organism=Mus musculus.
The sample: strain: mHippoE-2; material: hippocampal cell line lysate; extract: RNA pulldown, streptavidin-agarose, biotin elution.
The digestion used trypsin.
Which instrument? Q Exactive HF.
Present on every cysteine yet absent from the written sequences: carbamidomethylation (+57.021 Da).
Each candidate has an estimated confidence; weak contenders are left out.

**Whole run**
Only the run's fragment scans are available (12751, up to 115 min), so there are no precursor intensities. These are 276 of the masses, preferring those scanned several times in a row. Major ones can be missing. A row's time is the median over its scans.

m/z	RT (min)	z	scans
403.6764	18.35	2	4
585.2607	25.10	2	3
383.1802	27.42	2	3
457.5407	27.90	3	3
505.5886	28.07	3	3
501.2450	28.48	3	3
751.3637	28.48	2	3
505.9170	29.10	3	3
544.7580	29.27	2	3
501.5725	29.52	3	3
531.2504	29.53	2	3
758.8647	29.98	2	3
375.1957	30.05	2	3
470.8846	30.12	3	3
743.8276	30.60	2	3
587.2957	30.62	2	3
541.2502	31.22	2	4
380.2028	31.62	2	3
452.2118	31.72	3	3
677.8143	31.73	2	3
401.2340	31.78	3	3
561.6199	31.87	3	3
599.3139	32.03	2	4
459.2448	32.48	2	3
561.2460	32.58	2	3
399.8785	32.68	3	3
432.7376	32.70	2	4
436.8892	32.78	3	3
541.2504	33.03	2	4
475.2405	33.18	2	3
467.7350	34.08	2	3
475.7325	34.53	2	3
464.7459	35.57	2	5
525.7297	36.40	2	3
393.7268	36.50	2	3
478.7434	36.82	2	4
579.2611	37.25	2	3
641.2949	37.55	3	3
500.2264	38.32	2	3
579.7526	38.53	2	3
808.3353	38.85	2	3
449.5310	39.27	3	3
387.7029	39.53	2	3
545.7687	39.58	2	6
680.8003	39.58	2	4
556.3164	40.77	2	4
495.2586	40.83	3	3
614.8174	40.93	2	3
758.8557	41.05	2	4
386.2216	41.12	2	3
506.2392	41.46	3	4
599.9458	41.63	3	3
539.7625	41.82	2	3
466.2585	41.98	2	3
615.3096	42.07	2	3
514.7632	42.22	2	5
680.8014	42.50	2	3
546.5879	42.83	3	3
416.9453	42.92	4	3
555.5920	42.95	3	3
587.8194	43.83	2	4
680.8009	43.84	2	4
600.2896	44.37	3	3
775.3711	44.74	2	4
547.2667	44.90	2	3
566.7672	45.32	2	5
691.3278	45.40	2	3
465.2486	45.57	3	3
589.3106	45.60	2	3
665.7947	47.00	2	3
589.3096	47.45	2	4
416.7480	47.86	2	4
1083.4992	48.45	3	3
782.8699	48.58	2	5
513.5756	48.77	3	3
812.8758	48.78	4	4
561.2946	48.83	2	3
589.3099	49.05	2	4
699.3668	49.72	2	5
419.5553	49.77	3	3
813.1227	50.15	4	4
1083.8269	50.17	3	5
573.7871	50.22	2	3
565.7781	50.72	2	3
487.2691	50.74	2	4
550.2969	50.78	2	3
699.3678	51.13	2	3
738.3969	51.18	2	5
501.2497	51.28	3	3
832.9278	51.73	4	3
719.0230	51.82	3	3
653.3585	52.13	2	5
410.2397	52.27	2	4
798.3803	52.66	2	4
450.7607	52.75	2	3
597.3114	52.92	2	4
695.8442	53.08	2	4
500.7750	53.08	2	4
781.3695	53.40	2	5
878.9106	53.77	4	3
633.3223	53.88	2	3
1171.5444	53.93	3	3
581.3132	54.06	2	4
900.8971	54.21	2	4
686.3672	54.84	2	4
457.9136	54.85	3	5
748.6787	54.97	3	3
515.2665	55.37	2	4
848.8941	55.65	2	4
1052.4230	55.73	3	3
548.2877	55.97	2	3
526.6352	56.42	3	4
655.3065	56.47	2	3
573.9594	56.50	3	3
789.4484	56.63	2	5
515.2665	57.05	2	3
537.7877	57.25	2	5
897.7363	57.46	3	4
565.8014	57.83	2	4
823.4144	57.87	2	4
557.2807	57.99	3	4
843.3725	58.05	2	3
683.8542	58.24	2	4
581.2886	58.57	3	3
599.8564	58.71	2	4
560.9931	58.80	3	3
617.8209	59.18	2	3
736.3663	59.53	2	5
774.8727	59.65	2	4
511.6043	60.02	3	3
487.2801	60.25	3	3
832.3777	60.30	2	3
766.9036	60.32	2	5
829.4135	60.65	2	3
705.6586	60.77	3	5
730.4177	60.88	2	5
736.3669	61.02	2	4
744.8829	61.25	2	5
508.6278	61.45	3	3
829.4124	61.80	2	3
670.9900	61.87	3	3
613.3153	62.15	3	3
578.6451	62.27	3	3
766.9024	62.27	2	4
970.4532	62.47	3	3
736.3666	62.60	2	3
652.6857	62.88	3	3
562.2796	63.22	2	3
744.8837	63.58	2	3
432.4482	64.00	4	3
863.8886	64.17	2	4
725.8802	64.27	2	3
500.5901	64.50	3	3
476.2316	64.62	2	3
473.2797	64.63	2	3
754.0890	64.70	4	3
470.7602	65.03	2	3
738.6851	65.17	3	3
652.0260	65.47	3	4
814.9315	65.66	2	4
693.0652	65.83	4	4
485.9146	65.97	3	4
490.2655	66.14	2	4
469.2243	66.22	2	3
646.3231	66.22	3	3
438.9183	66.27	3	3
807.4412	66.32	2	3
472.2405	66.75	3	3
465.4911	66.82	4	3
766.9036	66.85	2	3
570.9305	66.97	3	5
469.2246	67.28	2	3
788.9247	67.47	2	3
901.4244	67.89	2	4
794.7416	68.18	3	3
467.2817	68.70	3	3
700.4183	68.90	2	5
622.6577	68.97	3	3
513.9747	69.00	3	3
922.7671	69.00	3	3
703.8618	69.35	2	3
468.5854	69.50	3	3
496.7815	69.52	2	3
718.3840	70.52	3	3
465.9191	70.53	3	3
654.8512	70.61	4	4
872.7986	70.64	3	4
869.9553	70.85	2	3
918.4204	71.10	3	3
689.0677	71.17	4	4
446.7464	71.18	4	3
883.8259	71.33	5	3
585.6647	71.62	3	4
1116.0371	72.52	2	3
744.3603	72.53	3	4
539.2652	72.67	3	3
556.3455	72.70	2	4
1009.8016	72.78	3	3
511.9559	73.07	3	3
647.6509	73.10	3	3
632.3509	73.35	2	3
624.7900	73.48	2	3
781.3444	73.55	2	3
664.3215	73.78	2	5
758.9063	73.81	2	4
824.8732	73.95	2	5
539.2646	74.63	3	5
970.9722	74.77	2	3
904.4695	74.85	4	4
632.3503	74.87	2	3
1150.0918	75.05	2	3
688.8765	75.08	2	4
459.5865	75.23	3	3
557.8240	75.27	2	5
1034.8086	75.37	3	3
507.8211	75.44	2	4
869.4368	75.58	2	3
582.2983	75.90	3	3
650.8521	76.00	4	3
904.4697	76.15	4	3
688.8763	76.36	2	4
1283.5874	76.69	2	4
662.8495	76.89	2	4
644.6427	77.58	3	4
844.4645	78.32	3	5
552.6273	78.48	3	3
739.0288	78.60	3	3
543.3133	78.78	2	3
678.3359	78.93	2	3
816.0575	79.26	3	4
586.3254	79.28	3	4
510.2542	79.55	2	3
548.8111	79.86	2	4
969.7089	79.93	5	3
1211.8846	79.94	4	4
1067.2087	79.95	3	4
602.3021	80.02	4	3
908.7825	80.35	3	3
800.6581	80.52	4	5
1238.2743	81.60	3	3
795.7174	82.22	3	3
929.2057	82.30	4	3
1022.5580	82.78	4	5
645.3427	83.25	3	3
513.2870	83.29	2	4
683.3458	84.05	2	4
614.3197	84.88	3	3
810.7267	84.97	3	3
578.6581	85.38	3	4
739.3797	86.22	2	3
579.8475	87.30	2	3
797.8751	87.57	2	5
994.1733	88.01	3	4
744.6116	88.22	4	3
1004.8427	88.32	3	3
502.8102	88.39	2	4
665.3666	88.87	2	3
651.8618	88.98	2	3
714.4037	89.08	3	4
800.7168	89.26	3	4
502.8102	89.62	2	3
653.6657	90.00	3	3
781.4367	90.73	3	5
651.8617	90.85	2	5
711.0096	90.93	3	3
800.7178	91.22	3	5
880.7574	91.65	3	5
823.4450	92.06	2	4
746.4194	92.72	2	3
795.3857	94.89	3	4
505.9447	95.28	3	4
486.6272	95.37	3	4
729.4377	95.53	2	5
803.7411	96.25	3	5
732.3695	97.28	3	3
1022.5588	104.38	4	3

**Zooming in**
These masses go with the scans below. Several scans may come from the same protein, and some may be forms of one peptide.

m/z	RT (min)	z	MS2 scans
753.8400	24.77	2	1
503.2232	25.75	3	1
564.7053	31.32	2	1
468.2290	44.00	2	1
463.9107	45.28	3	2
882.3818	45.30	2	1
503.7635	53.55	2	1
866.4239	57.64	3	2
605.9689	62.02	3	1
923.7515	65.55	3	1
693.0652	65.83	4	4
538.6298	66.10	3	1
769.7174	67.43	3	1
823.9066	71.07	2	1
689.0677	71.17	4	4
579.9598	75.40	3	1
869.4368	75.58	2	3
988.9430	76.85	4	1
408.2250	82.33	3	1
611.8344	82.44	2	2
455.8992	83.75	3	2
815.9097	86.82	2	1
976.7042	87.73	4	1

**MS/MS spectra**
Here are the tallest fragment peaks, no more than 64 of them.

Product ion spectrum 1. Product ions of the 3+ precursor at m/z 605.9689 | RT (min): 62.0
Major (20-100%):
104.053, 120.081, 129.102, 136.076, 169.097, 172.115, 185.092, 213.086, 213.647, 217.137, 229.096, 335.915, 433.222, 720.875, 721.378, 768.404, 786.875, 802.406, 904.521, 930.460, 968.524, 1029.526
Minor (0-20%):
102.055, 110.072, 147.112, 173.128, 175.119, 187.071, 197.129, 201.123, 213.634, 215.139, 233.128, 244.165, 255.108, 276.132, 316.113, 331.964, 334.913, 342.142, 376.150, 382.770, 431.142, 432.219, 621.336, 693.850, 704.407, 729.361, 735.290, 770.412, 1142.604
Top hit: DPYSGNTISLFQAM[Oxidation]KK - 90%
Protein: Plectin (Plec, Q9QXS1)
Labelled peaks: {"104.053": "imm M", "120.081": "imm F", "129.102": "y_1-H2O", "136.076": "imm Y", "147.112": "y_1", "185.092": "a_2", "213.086": "b_2", "376.150": "b_3", "621.336": "y_5", "704.407": "y_6-CH4SO", "720.875": "y_13^2", "721.378": "y_13^2 M+1", "735.290": "b_7", "768.404": "y_6", "770.412": "y_14-CH4SO^2", "802.406": "y_14^2", "904.521": "y_8-CH4SO", "968.524": "y_8"}

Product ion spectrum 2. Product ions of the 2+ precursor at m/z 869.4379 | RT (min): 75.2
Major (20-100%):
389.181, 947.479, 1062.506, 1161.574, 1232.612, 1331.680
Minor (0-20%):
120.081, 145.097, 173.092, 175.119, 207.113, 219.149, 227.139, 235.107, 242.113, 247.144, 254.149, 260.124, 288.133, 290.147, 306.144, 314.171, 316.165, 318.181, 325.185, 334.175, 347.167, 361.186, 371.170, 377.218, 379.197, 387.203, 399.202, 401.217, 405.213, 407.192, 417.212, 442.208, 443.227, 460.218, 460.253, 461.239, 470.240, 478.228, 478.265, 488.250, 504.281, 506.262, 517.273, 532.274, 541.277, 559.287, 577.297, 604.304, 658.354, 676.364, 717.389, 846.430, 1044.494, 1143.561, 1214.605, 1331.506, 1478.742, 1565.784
Top hit: TASFVAVDTELSGLGDR - 99%
Protein: Target of EGR1 protein 1 (Toe1, Q9D2E2)
Labelled peaks: {"120.081": "imm F", "145.097": "a_2", "173.092": "b_2", "175.119": "y_1", "207.113": "SF-CO internal", "219.149": "FV-CO internal", "235.107": "SF internal", "242.113": "b_3-H2O", "247.144": "FV internal", "260.124": "b_3", "288.133": "ASF-H2O internal", "290.147": "y_2", "306.144": "ASF internal", "316.165": "SFV-H2O internal", "318.181": "FVA internal", "334.175": "SFV internal", "347.167": "y_3", "379.197": "a_4", "389.181": "b_4-H2O", "405.213": "ASFV internal", "407.192": "b_4", "443.227": "y_4-NH3", "460.253": "y_4", "478.265": "a_5", "488.250": "b_5-H2O", "506.262": "b_5", "517.273": "y_5", "559.287": "b_6-H2O", "577.297": "b_6", "604.304": "y_6", "658.354": "b_7-H2O", "676.364": "b_7", "717.389": "y_7", "846.430": "y_8", "947.479": "y_9", "1044.494": "y_10-H2O", "1062.506": "y_10", "1143.561": "y_11-H2O", "1161.574": "y_11", "1214.605": "y_12-H2O", "1232.612": "y_12", "1331.680": "y_13", "1478.742": "y_14", "1565.784": "y_15"}

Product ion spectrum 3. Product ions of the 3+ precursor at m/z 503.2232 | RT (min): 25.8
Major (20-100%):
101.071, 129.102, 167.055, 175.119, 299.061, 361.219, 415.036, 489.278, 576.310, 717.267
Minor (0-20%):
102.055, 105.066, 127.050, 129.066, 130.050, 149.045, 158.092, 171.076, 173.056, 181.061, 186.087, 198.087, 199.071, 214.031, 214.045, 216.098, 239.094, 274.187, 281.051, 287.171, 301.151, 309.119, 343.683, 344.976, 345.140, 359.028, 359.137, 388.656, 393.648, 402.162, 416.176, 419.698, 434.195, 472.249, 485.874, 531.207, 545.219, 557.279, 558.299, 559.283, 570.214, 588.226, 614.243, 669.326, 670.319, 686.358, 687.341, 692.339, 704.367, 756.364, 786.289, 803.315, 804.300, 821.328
Top hit: GN[Deamidated]DKGDESQSQSVR - 98%
Protein: Target of EGR1 protein 1 (Toe1, Q9D2E2)
Labelled peaks: {"101.071": "imm Q", "102.055": "imm E", "158.092": "y_1-NH3", "173.056": "b_2", "175.119": "y_1", "198.087": "SQ-H2O internal", "216.098": "SQ internal", "274.187": "y_2", "301.151": "DKG internal", "343.683": "y_6-H2O^2", "345.140": "ESQ internal", "359.137": "b_7^2", "361.219": "y_3", "393.648": "b_8-H2O^2", "416.176": "b_4", "472.249": "y_4-NH3", "489.278": "y_4", "558.299": "y_5-H2O", "559.283": "y_5-NH3", "570.214": "b_6-H2O", "576.310": "y_5", "588.226": "b_6", "686.358": "y_6-H2O", "687.341": "y_6-NH3", "704.367": "y_6", "717.267": "b_7", "786.289": "b_8-H2O", "804.300": "b_8"}

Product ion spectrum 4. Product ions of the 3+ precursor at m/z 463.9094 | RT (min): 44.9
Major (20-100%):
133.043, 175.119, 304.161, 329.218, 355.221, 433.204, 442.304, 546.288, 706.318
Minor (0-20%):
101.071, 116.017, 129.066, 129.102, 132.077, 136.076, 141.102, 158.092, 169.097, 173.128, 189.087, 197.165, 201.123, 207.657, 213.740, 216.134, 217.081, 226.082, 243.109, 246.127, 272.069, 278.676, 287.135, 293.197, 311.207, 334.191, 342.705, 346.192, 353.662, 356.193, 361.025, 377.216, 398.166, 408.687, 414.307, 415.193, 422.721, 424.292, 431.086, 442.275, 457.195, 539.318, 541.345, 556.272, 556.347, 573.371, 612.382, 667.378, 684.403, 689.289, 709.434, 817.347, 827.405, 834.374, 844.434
Top hit: KSLLNQCIEER - 99%
Protein: Target of EGR1 protein 1 (Toe1, Q9D2E2)
Labelled peaks: {"101.071": "imm Q", "133.043": "imm C(cam)", "158.092": "y_1-NH3", "173.128": "SL-CO internal", "175.119": "y_1", "201.123": "SL internal", "216.134": "b_2", "243.109": "NQ internal", "278.676": "b_5^2", "287.135": "y_2-NH3", "304.161": "y_2", "311.207": "b_3-H2O", "329.218": "b_3", "334.191": "b_6-NH3^2", "342.705": "b_6^2", "353.662": "y_5^2", "356.193": "LNQ internal", "408.687": "y_6-H2O^2", "414.307": "a_4", "415.193": "y_3-H2O", "422.721": "b_7^2", "424.292": "b_4-H2O", "433.204": "y_3", "442.304": "b_4", "539.318": "b_5-NH3", "546.288": "y_4", "556.347": "b_5", "667.378": "b_6-NH3", "684.403": "b_6", "689.289": "y_5-NH3", "706.318": "y_5", "817.347": "y_6-NH3", "827.405": "b_7-NH3", "834.374": "y_6", "844.434": "b_7"}

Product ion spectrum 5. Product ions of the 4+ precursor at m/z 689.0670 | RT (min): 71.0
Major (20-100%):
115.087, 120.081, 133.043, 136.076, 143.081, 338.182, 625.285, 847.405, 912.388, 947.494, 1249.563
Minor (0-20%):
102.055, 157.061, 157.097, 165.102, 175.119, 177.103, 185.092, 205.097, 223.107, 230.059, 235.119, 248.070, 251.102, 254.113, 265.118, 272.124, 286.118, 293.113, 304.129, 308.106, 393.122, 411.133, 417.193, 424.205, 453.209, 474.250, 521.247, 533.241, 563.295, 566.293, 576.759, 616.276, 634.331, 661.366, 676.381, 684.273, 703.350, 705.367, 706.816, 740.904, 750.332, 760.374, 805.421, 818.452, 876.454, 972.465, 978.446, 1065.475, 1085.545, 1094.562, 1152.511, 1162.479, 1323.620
Top hit: AAGSPHLALEFCSYPSSMSGHIDYR - 99%
Protein: Target of EGR1 protein 1 (Toe1, Q9D2E2)
Labelled peaks: {"102.055": "imm E", "115.087": "a_2", "120.081": "imm F", "133.043": "imm C(cam)", "136.076": "imm Y", "143.081": "b_2", "157.097": "SP-CO internal", "175.119": "y_1", "185.092": "SP internal", "223.107": "SY-CO internal", "230.059": "CS-H2O internal", "235.119": "y_5^3", "248.070": "CS internal", "251.102": "SY internal", "254.113": "PSS-H2O internal", "272.124": "PSS internal", "308.106": "FC internal", "338.182": "y_2", "393.122": "CSY-H2O internal", "411.133": "CSY internal", "417.193": "y_11^3", "424.205": "y_7^2", "453.209": "y_3", "474.250": "b_10^2", "521.247": "b_6", "533.241": "y_9^2", "566.293": "y_4", "576.759": "y_10^2", "616.276": "y_11-H2O^2", "625.285": "y_11^2", "634.331": "b_7", "661.366": "PHLALE internal", "703.350": "y_5", "705.367": "b_8", "706.816": "y_12^2", "750.332": "y_13^2", "760.374": "y_6", "818.452": "b_9", "847.405": "y_7", "947.494": "b_10", "978.446": "y_8", "1065.475": "y_9", "1094.562": "b_11", "1152.511": "y_10", "1249.563": "y_11", "1323.620": "b_13-H2O"}

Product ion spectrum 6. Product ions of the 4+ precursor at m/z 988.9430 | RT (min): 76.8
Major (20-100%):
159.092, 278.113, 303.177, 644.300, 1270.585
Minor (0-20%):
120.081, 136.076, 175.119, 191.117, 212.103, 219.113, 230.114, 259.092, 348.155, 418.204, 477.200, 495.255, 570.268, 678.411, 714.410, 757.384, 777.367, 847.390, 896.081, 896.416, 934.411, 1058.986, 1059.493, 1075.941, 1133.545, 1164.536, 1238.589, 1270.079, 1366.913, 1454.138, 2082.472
Top hit: AFEETQIDIPGGGSHGGSSMSLWEVM[Oxidation]QSNM[Oxidation]IPEDQR - 40%; alternatively AFEETQIDIPGGGSHGGSSM[Oxidation]SLWEVM[Oxidation]QSNMIPEDQR - 30%; alternatively AFEETQIDIPGGGSHGGSSM[Oxidation]SLWEVMQSNM[Oxidation]IPEDQR - 15%
Protein: Plectin (Plec, Q9QXS1)
Labelled peaks, taking the likeliest candidate: {"120.081": "imm F", "159.092": "imm W", "175.119": "y_1", "191.117": "a_2", "212.103": "PGG internal", "219.113": "b_2", "230.114": "TQ internal", "259.092": "EE internal", "303.177": "y_2", "348.155": "b_3", "418.204": "y_3", "477.200": "b_4", "644.300": "y_5", "757.384": "y_6", "934.411": "b_8"}

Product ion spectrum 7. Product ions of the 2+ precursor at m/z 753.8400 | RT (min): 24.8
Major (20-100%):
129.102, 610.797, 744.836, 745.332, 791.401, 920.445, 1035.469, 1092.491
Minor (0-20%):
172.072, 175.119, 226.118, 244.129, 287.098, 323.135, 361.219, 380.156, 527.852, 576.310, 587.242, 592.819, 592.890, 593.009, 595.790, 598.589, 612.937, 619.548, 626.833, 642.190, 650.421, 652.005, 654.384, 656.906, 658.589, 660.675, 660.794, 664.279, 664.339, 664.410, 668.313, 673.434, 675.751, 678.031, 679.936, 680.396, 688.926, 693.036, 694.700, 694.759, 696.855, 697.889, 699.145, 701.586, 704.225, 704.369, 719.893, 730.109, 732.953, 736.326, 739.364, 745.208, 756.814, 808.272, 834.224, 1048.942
Compared with scan 3, this peptide measures about 0.98 Da lighter. Shared peaks include that scan's y_1, y_3, y_5 and y_6. Moved by the same mass: scan 3's b_2 to 172.072, b_6 to 587.242.
Top hit: GNDKGDESQSQSVR - 99%
Protein: Target of EGR1 protein 1 (Toe1, Q9D2E2)
Labelled peaks: {"172.072": "b_2", "175.119": "y_1", "244.129": "DK internal", "287.098": "b_3", "361.219": "y_3", "576.310": "y_5", "587.242": "b_6", "610.797": "y_11^2", "668.313": "y_12^2", "704.369": "y_6", "744.836": "p-H2O^2", "745.332": "p-NH3^2", "791.401": "y_7", "920.445": "y_8", "1035.469": "y_9", "1092.491": "y_10"}

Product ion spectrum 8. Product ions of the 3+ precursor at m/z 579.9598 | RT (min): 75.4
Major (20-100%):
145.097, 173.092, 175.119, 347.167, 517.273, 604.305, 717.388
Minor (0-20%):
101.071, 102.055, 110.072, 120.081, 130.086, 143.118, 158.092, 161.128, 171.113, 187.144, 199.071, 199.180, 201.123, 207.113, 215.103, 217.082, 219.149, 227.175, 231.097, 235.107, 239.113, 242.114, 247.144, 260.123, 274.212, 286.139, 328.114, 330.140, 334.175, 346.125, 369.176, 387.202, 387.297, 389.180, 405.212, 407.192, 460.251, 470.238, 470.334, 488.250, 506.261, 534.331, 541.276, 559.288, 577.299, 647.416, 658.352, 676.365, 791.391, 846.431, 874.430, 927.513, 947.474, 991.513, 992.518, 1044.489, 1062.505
The same neutral mass as scan 2, in a different charge state and at about the same time. Recurring here: that scan's y_3, y_4, y_5, y_6, y_7, y_8, y_9 and y_10.
Top hit: TASFVAVDTELSGLGDR - 99%
Protein: Target of EGR1 protein 1 (Toe1, Q9D2E2)
Labelled peaks: {"102.055": "imm E", "120.081": "imm F", "143.118": "VA-CO internal", "145.097": "a_2", "158.092": "y_1-NH3", "171.113": "VA internal", "173.092": "b_2", "175.119": "y_1", "199.071": "DT-H2O internal", "201.123": "LS internal", "207.113": "SF-CO internal", "215.103": "VD internal", "217.082": "DT internal", "219.149": "FV-CO internal", "231.097": "TE internal", "235.107": "SF internal", "242.114": "b_3-H2O", "247.144": "FV internal", "260.123": "b_3", "286.139": "AVD internal", "328.114": "DTE-H2O internal", "330.140": "y_3-NH3", "334.175": "SFV internal", "346.125": "DTE internal", "347.167": "y_3", "389.180": "b_4-H2O", "405.212": "ASFV internal", "407.192": "b_4", "460.251": "y_4", "488.250": "b_5-H2O", "506.261": "b_5", "517.273": "y_5", "559.288": "b_6-H2O", "577.299": "b_6", "604.305": "y_6", "658.352": "b_7-H2O", "676.365": "b_7", "717.388": "y_7", "791.391": "b_8", "846.431": "y_8", "874.430": "b_9-H2O", "947.474": "y_9", "1044.489": "y_10-H2O", "1062.505": "y_10"}

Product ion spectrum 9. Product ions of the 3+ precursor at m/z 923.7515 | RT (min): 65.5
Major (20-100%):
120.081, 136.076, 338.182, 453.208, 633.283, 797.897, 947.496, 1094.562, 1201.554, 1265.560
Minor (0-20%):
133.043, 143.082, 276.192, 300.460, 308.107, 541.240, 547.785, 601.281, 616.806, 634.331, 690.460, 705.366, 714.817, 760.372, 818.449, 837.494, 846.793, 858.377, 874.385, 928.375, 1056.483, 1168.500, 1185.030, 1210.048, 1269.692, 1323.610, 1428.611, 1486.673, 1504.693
Relative to scan 5, this peptide measures about 15.99 Da heavier. Shared peaks include that scan's b_7, b_8, b_9, b_10, b_11, y_2, y_3 and y_6. Moved by the same mass, divided by the ion's charge: that scan's y_9^2 to 541.240, y_10 to 1168.500, y_11 to 1265.560, y_11^2 to 633.283, y_12^2 to 714.817.
Top hit: AAGSPHLALEFCSYPSSM[Oxidation]SGHIDYR - 99%
Protein: Target of EGR1 protein 1 (Toe1, Q9D2E2)
Labelled peaks: {"120.081": "imm F", "133.043": "imm C(cam)", "136.076": "imm Y", "143.082": "b_2", "308.107": "FC internal", "338.182": "y_2", "453.208": "y_3", "541.240": "y_9^2", "547.785": "b_11^2", "601.281": "y_11-CH4SO^2", "633.283": "y_11^2", "634.331": "b_7", "705.366": "b_8", "714.817": "y_12^2", "760.372": "y_6", "818.449": "b_9", "947.496": "b_10", "1094.562": "b_11", "1168.500": "y_10", "1185.030": "y_20-NH3^2", "1201.554": "y_11-CH4SO", "1265.560": "y_11", "1323.610": "b_13-H2O", "1428.611": "y_12", "1486.673": "b_14-H2O", "1504.693": "b_14"}

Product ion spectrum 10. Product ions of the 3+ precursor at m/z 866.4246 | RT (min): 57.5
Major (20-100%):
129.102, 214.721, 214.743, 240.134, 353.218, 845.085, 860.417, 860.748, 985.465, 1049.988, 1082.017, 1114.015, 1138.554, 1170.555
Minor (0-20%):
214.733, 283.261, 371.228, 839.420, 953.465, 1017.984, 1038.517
Top hit: EKLQEEM[Oxidation]LQREEAESTLQSFR - 90%
Protein: Vimentin (Vim, P20152)
Labelled peaks: {"240.134": "b_2-H2O", "353.218": "b_3-H2O", "371.228": "b_3", "845.085": "p-CH4SO^3", "860.417": "p-H2O^3", "860.748": "p-NH3^3", "953.465": "y_16-CH4SO^2", "985.465": "y_16^2", "1017.984": "y_17-CH4SO^2", "1038.517": "y_9", "1049.988": "y_17^2", "1082.017": "y_18-CH4SO^2", "1114.015": "y_18^2", "1138.554": "y_19-CH4SO^2", "1170.555": "y_19^2"}

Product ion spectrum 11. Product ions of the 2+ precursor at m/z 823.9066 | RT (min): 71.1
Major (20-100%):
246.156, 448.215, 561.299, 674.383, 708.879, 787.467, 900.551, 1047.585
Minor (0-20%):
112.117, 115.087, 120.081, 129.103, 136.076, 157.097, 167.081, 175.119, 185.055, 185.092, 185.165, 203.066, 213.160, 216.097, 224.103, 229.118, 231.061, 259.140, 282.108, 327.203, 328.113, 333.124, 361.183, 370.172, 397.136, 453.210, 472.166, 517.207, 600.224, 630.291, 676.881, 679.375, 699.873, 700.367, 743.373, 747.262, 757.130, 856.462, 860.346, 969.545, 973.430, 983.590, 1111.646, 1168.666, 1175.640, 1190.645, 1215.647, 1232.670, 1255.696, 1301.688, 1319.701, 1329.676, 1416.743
Top hit: DDPSGQM[Oxidation]LLLLSDAR - 99%
Protein: Plectin (Plec, Q9QXS1)
Labelled peaks: {"157.097": "PS-CO internal", "167.081": "PS-H2O internal", "175.119": "y_1", "185.092": "PS internal", "203.066": "a_2", "231.061": "b_2", "246.156": "y_2", "328.113": "b_3", "333.124": "GQM[Oxidation] internal", "361.183": "y_3", "370.172": "PSGQ internal", "397.136": "b_4-H2O", "448.215": "y_4", "472.166": "b_5", "517.207": "PSGQM[Oxidation] internal", "561.299": "y_5", "600.224": "b_6", "630.291": "PSGQM[Oxidation]L internal", "674.383": "y_6", "676.881": "y_13-CH4SO^2", "699.873": "y_13-H2O^2", "700.367": "y_13-NH3^2", "708.879": "y_13^2", "747.262": "b_7", "787.467": "y_7", "860.346": "b_8", "900.551": "y_8", "973.430": "b_9", "983.590": "y_9-CH4SO", "1047.585": "y_9", "1111.646": "y_10-CH4SO", "1168.666": "y_11-CH4SO", "1175.640": "y_10", "1215.647": "y_11-NH3", "1232.670": "y_11", "1255.696": "y_12-CH4SO", "1301.688": "y_12-H2O", "1319.701": "y_12", "1416.743": "y_13"}

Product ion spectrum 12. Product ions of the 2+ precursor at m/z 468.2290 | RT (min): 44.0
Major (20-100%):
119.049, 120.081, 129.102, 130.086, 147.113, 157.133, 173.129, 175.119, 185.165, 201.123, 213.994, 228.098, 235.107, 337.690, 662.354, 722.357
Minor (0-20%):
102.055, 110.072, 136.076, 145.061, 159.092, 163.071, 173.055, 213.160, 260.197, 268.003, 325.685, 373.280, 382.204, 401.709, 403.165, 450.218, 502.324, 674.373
Top hit: DGTCELLK - 99%
Protein: Aprataxin (Aptx, Q7TQC5)
Labelled peaks: {"102.055": "imm E", "129.102": "y_1-H2O", "130.086": "y_1-NH3", "145.061": "a_2", "147.113": "y_1", "173.055": "b_2", "260.197": "y_2", "373.280": "y_3", "382.204": "y_6^2", "401.709": "y_7-H2O^2", "403.165": "CEL internal", "502.324": "y_4", "662.354": "y_5"}

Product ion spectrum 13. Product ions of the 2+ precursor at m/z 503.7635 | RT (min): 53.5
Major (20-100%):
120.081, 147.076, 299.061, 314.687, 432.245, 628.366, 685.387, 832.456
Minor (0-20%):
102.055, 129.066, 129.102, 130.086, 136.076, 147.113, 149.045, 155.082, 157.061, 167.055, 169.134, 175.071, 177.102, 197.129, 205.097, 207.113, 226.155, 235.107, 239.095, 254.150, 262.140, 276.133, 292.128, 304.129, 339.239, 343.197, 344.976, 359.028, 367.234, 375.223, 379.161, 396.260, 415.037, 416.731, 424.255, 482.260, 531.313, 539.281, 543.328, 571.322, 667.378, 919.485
Top hit: SSFGPVGLDK - 99%
Protein: T-complex protein 1 subunit alpha (Tcp1, P11983)
Labelled peaks: {"120.081": "imm F", "129.102": "y_1-H2O", "130.086": "y_1-NH3", "147.076": "a_2", "147.113": "y_1", "155.082": "GP internal", "157.061": "b_2-H2O", "169.134": "PV-CO internal", "175.071": "b_2", "177.102": "FG-CO internal", "197.129": "PV internal", "205.097": "FG internal", "207.113": "SF-CO internal", "235.107": "SF internal", "254.150": "GPV internal", "262.140": "y_2", "292.128": "SFG internal", "304.129": "b_3-H2O", "314.687": "y_6^2", "343.197": "y_7^2", "367.234": "PVGL internal", "375.223": "y_3", "379.161": "b_4", "416.731": "y_8^2", "432.245": "y_4", "482.260": "PVGLD internal", "531.313": "y_5", "628.366": "y_6", "667.378": "y_7-H2O", "685.387": "y_7", "832.456": "y_8", "919.485": "y_9"}

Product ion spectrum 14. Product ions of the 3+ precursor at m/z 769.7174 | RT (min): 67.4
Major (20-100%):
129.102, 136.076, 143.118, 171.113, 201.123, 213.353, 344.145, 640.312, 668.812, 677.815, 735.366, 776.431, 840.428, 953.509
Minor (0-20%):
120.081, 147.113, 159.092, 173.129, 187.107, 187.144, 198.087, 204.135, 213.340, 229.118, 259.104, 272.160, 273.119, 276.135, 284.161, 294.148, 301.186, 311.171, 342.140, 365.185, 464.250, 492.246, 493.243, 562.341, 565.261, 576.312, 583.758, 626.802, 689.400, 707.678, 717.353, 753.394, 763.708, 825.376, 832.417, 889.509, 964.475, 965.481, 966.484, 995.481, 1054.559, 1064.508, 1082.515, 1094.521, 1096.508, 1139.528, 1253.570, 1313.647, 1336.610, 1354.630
Top hit: AVTGYKDPYSGNTISLFQAM[Oxidation]K - 99%
Protein: Plectin (Plec, Q9QXS1)
Labelled peaks: {"120.081": "imm F", "129.102": "y_1-H2O", "136.076": "imm Y", "143.118": "a_2", "147.113": "y_1", "171.113": "b_2", "173.129": "VT-CO internal", "201.123": "VT internal", "259.104": "SGN internal", "272.160": "b_3", "273.119": "GNT internal", "276.135": "FQ internal", "294.148": "y_2", "301.186": "y_3-CH4SO", "311.171": "b_4-H2O", "365.185": "y_3", "464.250": "a_5", "492.246": "b_5", "493.243": "y_4", "576.312": "y_5-CH4SO", "640.312": "y_5", "668.812": "b_13-H2O^2", "677.815": "b_13^2", "689.400": "y_6-CH4SO", "717.353": "b_7-H2O", "735.366": "b_7", "753.394": "y_6", "763.708": "p-H2O^3", "776.431": "y_7-CH4SO", "832.417": "b_8", "840.428": "y_7", "889.509": "y_8-CH4SO", "953.509": "y_8", "995.481": "b_9", "1054.559": "y_9", "1064.508": "b_10-H2O", "1082.515": "b_10", "1139.528": "b_11", "1253.570": "b_12", "1336.610": "b_13-H2O", "1354.630": "b_13"}

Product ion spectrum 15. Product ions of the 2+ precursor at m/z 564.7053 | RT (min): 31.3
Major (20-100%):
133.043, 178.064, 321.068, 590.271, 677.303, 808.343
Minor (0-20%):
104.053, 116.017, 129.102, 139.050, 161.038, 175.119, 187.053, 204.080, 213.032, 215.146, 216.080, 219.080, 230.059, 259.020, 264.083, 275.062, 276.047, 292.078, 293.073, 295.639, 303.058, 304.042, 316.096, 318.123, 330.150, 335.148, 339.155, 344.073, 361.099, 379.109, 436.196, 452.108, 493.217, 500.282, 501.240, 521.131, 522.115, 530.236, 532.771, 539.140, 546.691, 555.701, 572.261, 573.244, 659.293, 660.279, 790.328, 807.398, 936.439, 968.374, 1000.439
Top hit: CCMSPGTCR - 99%
Protein: Target of EGR1 protein 1 (Toe1, Q9D2E2)
Labelled peaks: {"104.053": "imm M", "133.043": "a_1", "175.119": "y_1", "219.080": "MS internal", "264.083": "CM-CO internal", "292.078": "CM internal", "293.073": "a_2", "295.639": "y_5^2", "303.058": "b_2-H2O", "318.123": "y_2-NH3", "321.068": "b_2", "330.150": "y_6-H2O^2", "335.148": "y_2", "339.155": "y_6^2", "361.099": "CMS-H2O internal", "379.109": "CMS internal", "436.196": "y_3", "452.108": "b_3", "493.217": "y_4", "521.131": "b_4-H2O", "539.140": "b_4", "555.701": "p-H2O^2", "572.261": "y_5-H2O", "573.244": "y_5-NH3", "590.271": "y_5", "659.293": "y_6-H2O", "660.279": "y_6-NH3", "677.303": "y_6", "790.328": "y_7-H2O", "808.343": "y_7", "968.374": "y_8"}

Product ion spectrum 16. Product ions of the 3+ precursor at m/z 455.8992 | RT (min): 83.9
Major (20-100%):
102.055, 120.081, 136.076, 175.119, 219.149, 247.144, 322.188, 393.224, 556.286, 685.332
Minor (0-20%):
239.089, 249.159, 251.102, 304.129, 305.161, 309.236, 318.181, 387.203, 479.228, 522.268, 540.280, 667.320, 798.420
Top hit: FVASYLEYAFR - 99%
Protein: Target of EGR1 protein 1 (Toe1, Q9D2E2)
Labelled peaks: {"102.055": "imm E", "120.081": "imm F", "136.076": "imm Y", "175.119": "y_1", "219.149": "a_2", "247.144": "b_2", "251.102": "SY internal", "305.161": "y_2-NH3", "318.181": "b_3", "322.188": "y_2", "387.203": "b_4-H2O", "393.224": "y_3", "556.286": "y_4", "667.320": "y_5-H2O", "685.332": "y_5", "798.420": "y_6"}

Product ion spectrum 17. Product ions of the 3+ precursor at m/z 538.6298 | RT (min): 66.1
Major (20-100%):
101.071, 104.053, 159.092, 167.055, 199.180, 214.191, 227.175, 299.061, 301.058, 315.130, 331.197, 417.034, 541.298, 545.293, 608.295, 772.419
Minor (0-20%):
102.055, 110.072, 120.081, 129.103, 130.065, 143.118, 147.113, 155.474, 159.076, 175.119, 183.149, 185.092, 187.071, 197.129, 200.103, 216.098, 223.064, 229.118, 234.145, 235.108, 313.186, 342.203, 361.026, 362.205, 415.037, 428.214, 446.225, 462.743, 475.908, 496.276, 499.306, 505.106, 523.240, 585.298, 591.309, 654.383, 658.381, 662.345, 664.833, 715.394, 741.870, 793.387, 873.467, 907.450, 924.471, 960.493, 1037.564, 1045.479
Top hit: LLDAQLSTGGIVDPSK - 99%
Protein: Plectin (Plec, Q9QXS1)
Labelled peaks: {"101.071": "imm Q", "129.103": "y_1-H2O", "147.113": "y_1", "199.180": "a_2", "216.098": "TGG internal", "227.175": "b_2", "234.145": "y_2", "313.186": "y_3-H2O", "315.130": "DAQ internal", "331.197": "y_3", "342.203": "b_3", "428.214": "y_4-H2O", "446.225": "y_4", "541.298": "b_5", "545.293": "y_5", "654.383": "b_6", "658.381": "y_6", "715.394": "y_7", "772.419": "y_8", "873.467": "y_9", "960.493": "y_10"}

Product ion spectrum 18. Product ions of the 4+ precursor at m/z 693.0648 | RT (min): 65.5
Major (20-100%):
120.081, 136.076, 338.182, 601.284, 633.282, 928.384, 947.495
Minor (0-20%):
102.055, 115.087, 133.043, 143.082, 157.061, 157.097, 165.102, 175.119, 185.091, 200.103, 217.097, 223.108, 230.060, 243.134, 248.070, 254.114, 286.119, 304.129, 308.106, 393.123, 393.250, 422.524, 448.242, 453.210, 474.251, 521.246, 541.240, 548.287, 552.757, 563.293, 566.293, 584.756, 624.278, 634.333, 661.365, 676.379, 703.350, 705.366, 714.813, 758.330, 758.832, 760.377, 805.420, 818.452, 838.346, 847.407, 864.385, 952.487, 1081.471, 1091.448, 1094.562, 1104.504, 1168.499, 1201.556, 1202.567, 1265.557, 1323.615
The same neutral mass as scan 9, at another charge and at about the same time. Recurring here: scan 9's y_2, y_3, y_6, y_9^2, y_10, y_11, y_11^2 and y_12^2.
Top hit: AAGSPHLALEFCSYPSSM[Oxidation]SGHIDYR - 99%
Protein: Target of EGR1 protein 1 (Toe1, Q9D2E2)
Labelled peaks: {"102.055": "imm E", "115.087": "a_2", "120.081": "imm F", "133.043": "imm C(cam)", "136.076": "imm Y", "143.082": "b_2", "157.097": "SP-CO internal", "175.119": "y_1", "185.091": "SP internal", "200.103": "b_3", "230.060": "CS-H2O internal", "243.134": "LE internal", "248.070": "CS internal", "308.106": "FC internal", "338.182": "y_2", "422.524": "y_11^3", "453.210": "y_3", "474.251": "b_10^2", "521.246": "b_6", "541.240": "y_9^2", "548.287": "y_4-H2O", "552.757": "y_10-CH4SO^2", "566.293": "y_4", "584.756": "y_10^2", "601.284": "y_11-CH4SO^2", "624.278": "y_11-H2O^2", "633.282": "y_11^2", "634.333": "b_7", "661.365": "PHLALE internal", "703.350": "y_5", "705.366": "b_8", "714.813": "y_12^2", "758.330": "y_13^2", "758.832": "y_13^2 M+1", "760.377": "y_6", "818.452": "b_9", "838.346": "y_14^2", "847.407": "y_7", "947.495": "b_10", "1081.471": "y_9", "1094.562": "b_11", "1104.504": "y_10-CH4SO", "1168.499": "y_10", "1201.556": "y_11-CH4SO", "1202.567": "y_11-CH4SO M+1", "1265.557": "y_11", "1323.615": "b_13-H2O"}

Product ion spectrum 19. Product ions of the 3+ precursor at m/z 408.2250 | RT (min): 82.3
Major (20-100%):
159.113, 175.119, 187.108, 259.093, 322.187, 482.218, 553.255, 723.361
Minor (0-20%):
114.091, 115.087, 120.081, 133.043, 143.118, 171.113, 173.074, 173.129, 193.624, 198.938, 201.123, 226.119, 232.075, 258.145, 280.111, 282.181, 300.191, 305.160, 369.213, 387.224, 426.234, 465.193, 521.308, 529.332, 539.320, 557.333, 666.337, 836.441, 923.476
Top hit: SVLSLGLACFR - 99%
Protein: Target of EGR1 protein 1 (Toe1, Q9D2E2)
Labelled peaks: {"120.081": "imm F", "133.043": "imm C(cam)", "143.118": "LG-CO internal", "159.113": "a_2", "171.113": "LG internal", "173.129": "LS-CO internal", "175.119": "y_1", "187.108": "b_2", "201.123": "LS internal", "232.075": "AC internal", "258.145": "SLG internal", "282.181": "b_3-H2O", "300.191": "b_3", "305.160": "y_2-NH3", "322.187": "y_2", "369.213": "b_4-H2O", "387.224": "b_4", "465.193": "y_3-NH3", "482.218": "y_3", "529.332": "a_6", "539.320": "b_6-H2O", "553.255": "y_4", "557.333": "b_6", "666.337": "y_5", "723.361": "y_6", "836.441": "y_7", "923.476": "y_8"}

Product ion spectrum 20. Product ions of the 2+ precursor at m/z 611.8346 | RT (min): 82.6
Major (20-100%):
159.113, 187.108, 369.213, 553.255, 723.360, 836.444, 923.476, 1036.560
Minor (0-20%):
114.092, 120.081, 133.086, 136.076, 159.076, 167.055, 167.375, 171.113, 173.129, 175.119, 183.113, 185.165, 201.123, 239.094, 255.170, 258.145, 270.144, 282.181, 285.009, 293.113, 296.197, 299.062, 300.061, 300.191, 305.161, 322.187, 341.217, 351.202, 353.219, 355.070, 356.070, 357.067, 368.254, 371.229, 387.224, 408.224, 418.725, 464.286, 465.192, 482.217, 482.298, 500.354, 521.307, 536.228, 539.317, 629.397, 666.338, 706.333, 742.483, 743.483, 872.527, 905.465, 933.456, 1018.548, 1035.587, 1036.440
Same neutral mass as scan 19, at another charge and at about the same time. The peaks in common include scan 19's y_1, y_2, y_3, y_4, y_5, y_6, y_7 and y_8.
Top hit: SVLSLGLACFR - 99%
Protein: Target of EGR1 protein 1 (Toe1, Q9D2E2)
Labelled peaks: {"120.081": "imm F", "159.113": "a_2", "171.113": "LG internal", "173.129": "LS-CO internal", "175.119": "y_1", "183.113": "LS-H2O internal", "187.108": "b_2", "201.123": "LS internal", "258.145": "SLG internal", "282.181": "b_3-H2O", "300.191": "b_3", "305.161": "y_2-NH3", "322.187": "y_2", "369.213": "b_4-H2O", "371.229": "LSLG internal", "387.224": "b_4", "418.725": "y_7^2", "465.192": "y_3-NH3", "482.217": "y_3", "482.298": "b_5-H2O", "536.228": "y_4-NH3", "539.317": "b_6-H2O", "553.255": "y_4", "666.338": "y_5", "706.333": "y_6-NH3", "723.360": "y_6", "836.444": "y_7", "905.465": "y_8-H2O", "923.476": "y_8", "1018.548": "y_9-H2O", "1036.560": "y_9"}

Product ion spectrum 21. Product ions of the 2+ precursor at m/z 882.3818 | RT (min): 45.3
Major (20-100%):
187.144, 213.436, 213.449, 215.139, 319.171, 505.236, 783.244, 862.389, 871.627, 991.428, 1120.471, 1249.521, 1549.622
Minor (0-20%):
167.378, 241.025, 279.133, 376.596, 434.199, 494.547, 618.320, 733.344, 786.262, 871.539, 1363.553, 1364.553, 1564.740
Top hit: TLGENEEEEDLADSGR - 99%
Protein: Probable RNA-binding protein 19 (Rbm19, Q8R3C6)
Labelled peaks: {"187.144": "a_2", "215.139": "b_2", "319.171": "y_3", "434.199": "y_4", "505.236": "y_5", "618.320": "y_6", "733.344": "y_7", "862.389": "y_8", "991.428": "y_9", "1120.471": "y_10", "1249.521": "y_11", "1363.553": "y_12", "1364.553": "y_12 M+1", "1549.622": "y_14"}

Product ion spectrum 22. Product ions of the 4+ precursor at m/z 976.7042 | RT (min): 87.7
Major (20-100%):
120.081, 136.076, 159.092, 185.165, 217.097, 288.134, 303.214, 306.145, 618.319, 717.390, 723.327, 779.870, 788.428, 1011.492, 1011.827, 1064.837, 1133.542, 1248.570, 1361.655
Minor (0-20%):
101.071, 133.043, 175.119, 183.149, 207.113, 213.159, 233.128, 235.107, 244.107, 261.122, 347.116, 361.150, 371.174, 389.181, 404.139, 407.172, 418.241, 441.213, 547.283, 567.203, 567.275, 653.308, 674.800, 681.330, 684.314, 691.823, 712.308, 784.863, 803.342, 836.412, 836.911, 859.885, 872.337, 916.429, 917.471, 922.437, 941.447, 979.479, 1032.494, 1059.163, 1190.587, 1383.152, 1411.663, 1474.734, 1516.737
Top hit: FSAYGWCPLGPQCPQSHDIDLIIDTDEAVAEDKR - 99%
Protein: Target of EGR1 protein 1 (Toe1, Q9D2E2)
Labelled peaks: {"101.071": "imm Q", "120.081": "imm F", "133.043": "imm C(cam)", "136.076": "imm Y", "159.092": "imm W", "175.119": "y_1", "207.113": "a_2", "217.097": "b_2-H2O", "235.107": "b_2", "244.107": "GW internal", "288.134": "b_3-H2O", "303.214": "y_2", "306.145": "b_3", "347.116": "WC internal", "371.174": "CPL internal", "404.139": "GWC internal", "407.172": "YGW internal", "418.241": "y_3", "547.283": "y_4", "567.203": "YGWC internal", "567.275": "y_10^2", "618.319": "y_5", "653.308": "PLGPQC internal", "681.330": "y_12^2", "684.314": "a_6", "712.308": "b_6", "717.390": "y_6", "788.428": "y_7", "872.337": "b_7", "917.471": "y_8", "922.437": "y_24^3", "941.447": "y_25^3", "1011.492": "y_27^3", "1011.827": "y_27^3 M+1", "1032.494": "y_9", "1064.837": "y_28^3", "1133.542": "y_10", "1190.587": "y_21^2", "1248.570": "y_11", "1361.655": "y_12", "1383.152": "y_24^2", "1411.663": "y_25^2", "1474.734": "y_13", "1516.737": "y_27^2"}

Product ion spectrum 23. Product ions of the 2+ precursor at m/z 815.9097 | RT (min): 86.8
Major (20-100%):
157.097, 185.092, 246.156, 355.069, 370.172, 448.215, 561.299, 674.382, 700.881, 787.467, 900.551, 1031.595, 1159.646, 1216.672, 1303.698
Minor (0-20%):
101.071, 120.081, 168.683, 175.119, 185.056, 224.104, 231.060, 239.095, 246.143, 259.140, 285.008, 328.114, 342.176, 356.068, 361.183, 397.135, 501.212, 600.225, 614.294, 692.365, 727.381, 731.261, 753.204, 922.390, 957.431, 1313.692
Against scan 11, this peptide measures about 15.99 Da lighter. Shared peaks include scan 11's y_1, y_2, y_3, y_4, y_5, y_6, y_7 and y_8. Moved by the same mass: scan 11's b_7 to 731.261, b_9 to 957.431, y_9 to 1031.595, y_10 to 1159.646, y_11 to 1216.672.
Top hit: DDPSGQMLLLLSDAR - 99%
Protein: Plectin (Plec, Q9QXS1)
Labelled peaks: {"101.071": "imm Q", "157.097": "PS-CO internal", "175.119": "y_1", "185.092": "PS internal", "231.060": "b_2", "246.156": "y_2", "328.114": "b_3", "361.183": "y_3", "370.172": "PSGQ internal", "397.135": "b_4-H2O", "448.215": "y_4", "501.212": "PSGQM internal", "561.299": "y_5", "600.225": "b_6", "614.294": "PSGQML internal", "674.382": "y_6", "692.365": "y_13-NH3^2", "700.881": "y_13^2", "731.261": "b_7", "787.467": "y_7", "900.551": "y_8", "957.431": "b_9", "1031.595": "y_9", "1159.646": "y_10", "1216.672": "y_11", "1303.698": "y_12"}

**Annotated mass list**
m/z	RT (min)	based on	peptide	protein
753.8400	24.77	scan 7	GNDKGDESQSQSVR	Toe1
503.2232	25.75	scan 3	GN[Deamidated]DKGDESQSQSVR	Toe1
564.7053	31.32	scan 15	CCMSPGTCR	Toe1
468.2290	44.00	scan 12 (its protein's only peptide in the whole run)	DGTCELLK	Aptx (rests on one peptide)
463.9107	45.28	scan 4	KSLLNQCIEER	Toe1
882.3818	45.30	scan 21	TLGENEEEEDLADSGR	Rbm19
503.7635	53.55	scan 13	SSFGPVGLDK	Tcp1
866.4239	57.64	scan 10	EKLQEEM[Oxidation]LQREEAESTLQSFR	Vim
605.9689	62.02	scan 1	DPYSGNTISLFQAM[Oxidation]KK	Plec
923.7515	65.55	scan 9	AAGSPHLALEFCSYPSSM[Oxidation]SGHIDYR	Toe1
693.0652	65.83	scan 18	AAGSPHLALEFCSYPSSM[Oxidation]SGHIDYR	Toe1
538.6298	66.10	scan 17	LLDAQLSTGGIVDPSK	Plec
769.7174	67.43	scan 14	AVTGYKDPYSGNTISLFQAM[Oxidation]K	Plec
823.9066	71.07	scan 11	DDPSGQM[Oxidation]LLLLSDAR	Plec
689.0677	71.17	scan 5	AAGSPHLALEFCSYPSSMSGHIDYR	Toe1
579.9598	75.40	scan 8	TASFVAVDTELSGLGDR	Toe1
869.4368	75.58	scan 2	TASFVAVDTELSGLGDR	Toe1
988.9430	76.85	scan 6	AFEETQIDIPGGGSHGGSSMSLWEVM[Oxidation]QSNM[Oxidation]IPEDQR (site uncertain)	Plec
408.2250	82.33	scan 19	SVLSLGLACFR	Toe1
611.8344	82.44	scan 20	SVLSLGLACFR	Toe1
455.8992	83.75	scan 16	FVASYLEYAFR	Toe1
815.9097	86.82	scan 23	DDPSGQMLLLLSDAR	Plec
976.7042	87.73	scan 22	FSAYGWCPLGPQCPQSHDIDLIIDTDEAVAEDKR	Toe1

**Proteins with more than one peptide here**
- Scans 1, 6, 11, 14, 17 and 23: 5 peptides of Plectin (Plec, Q9QXS1). These scans cover residues 3277-3292, 3576-3597, 3710-3745 and 4011-4025 of its 4691 residues.
- Scans 2, 3, 4, 5, 7, 8, 9, 15, 16, 18, 19, 20 and 22: 8 peptides of Target of EGR1 protein 1 (Toe1, Q9D2E2). These scans cover residues 57-84, 96-106, 161-174, 239-249, 260-293 and 304-337 of its 511 residues.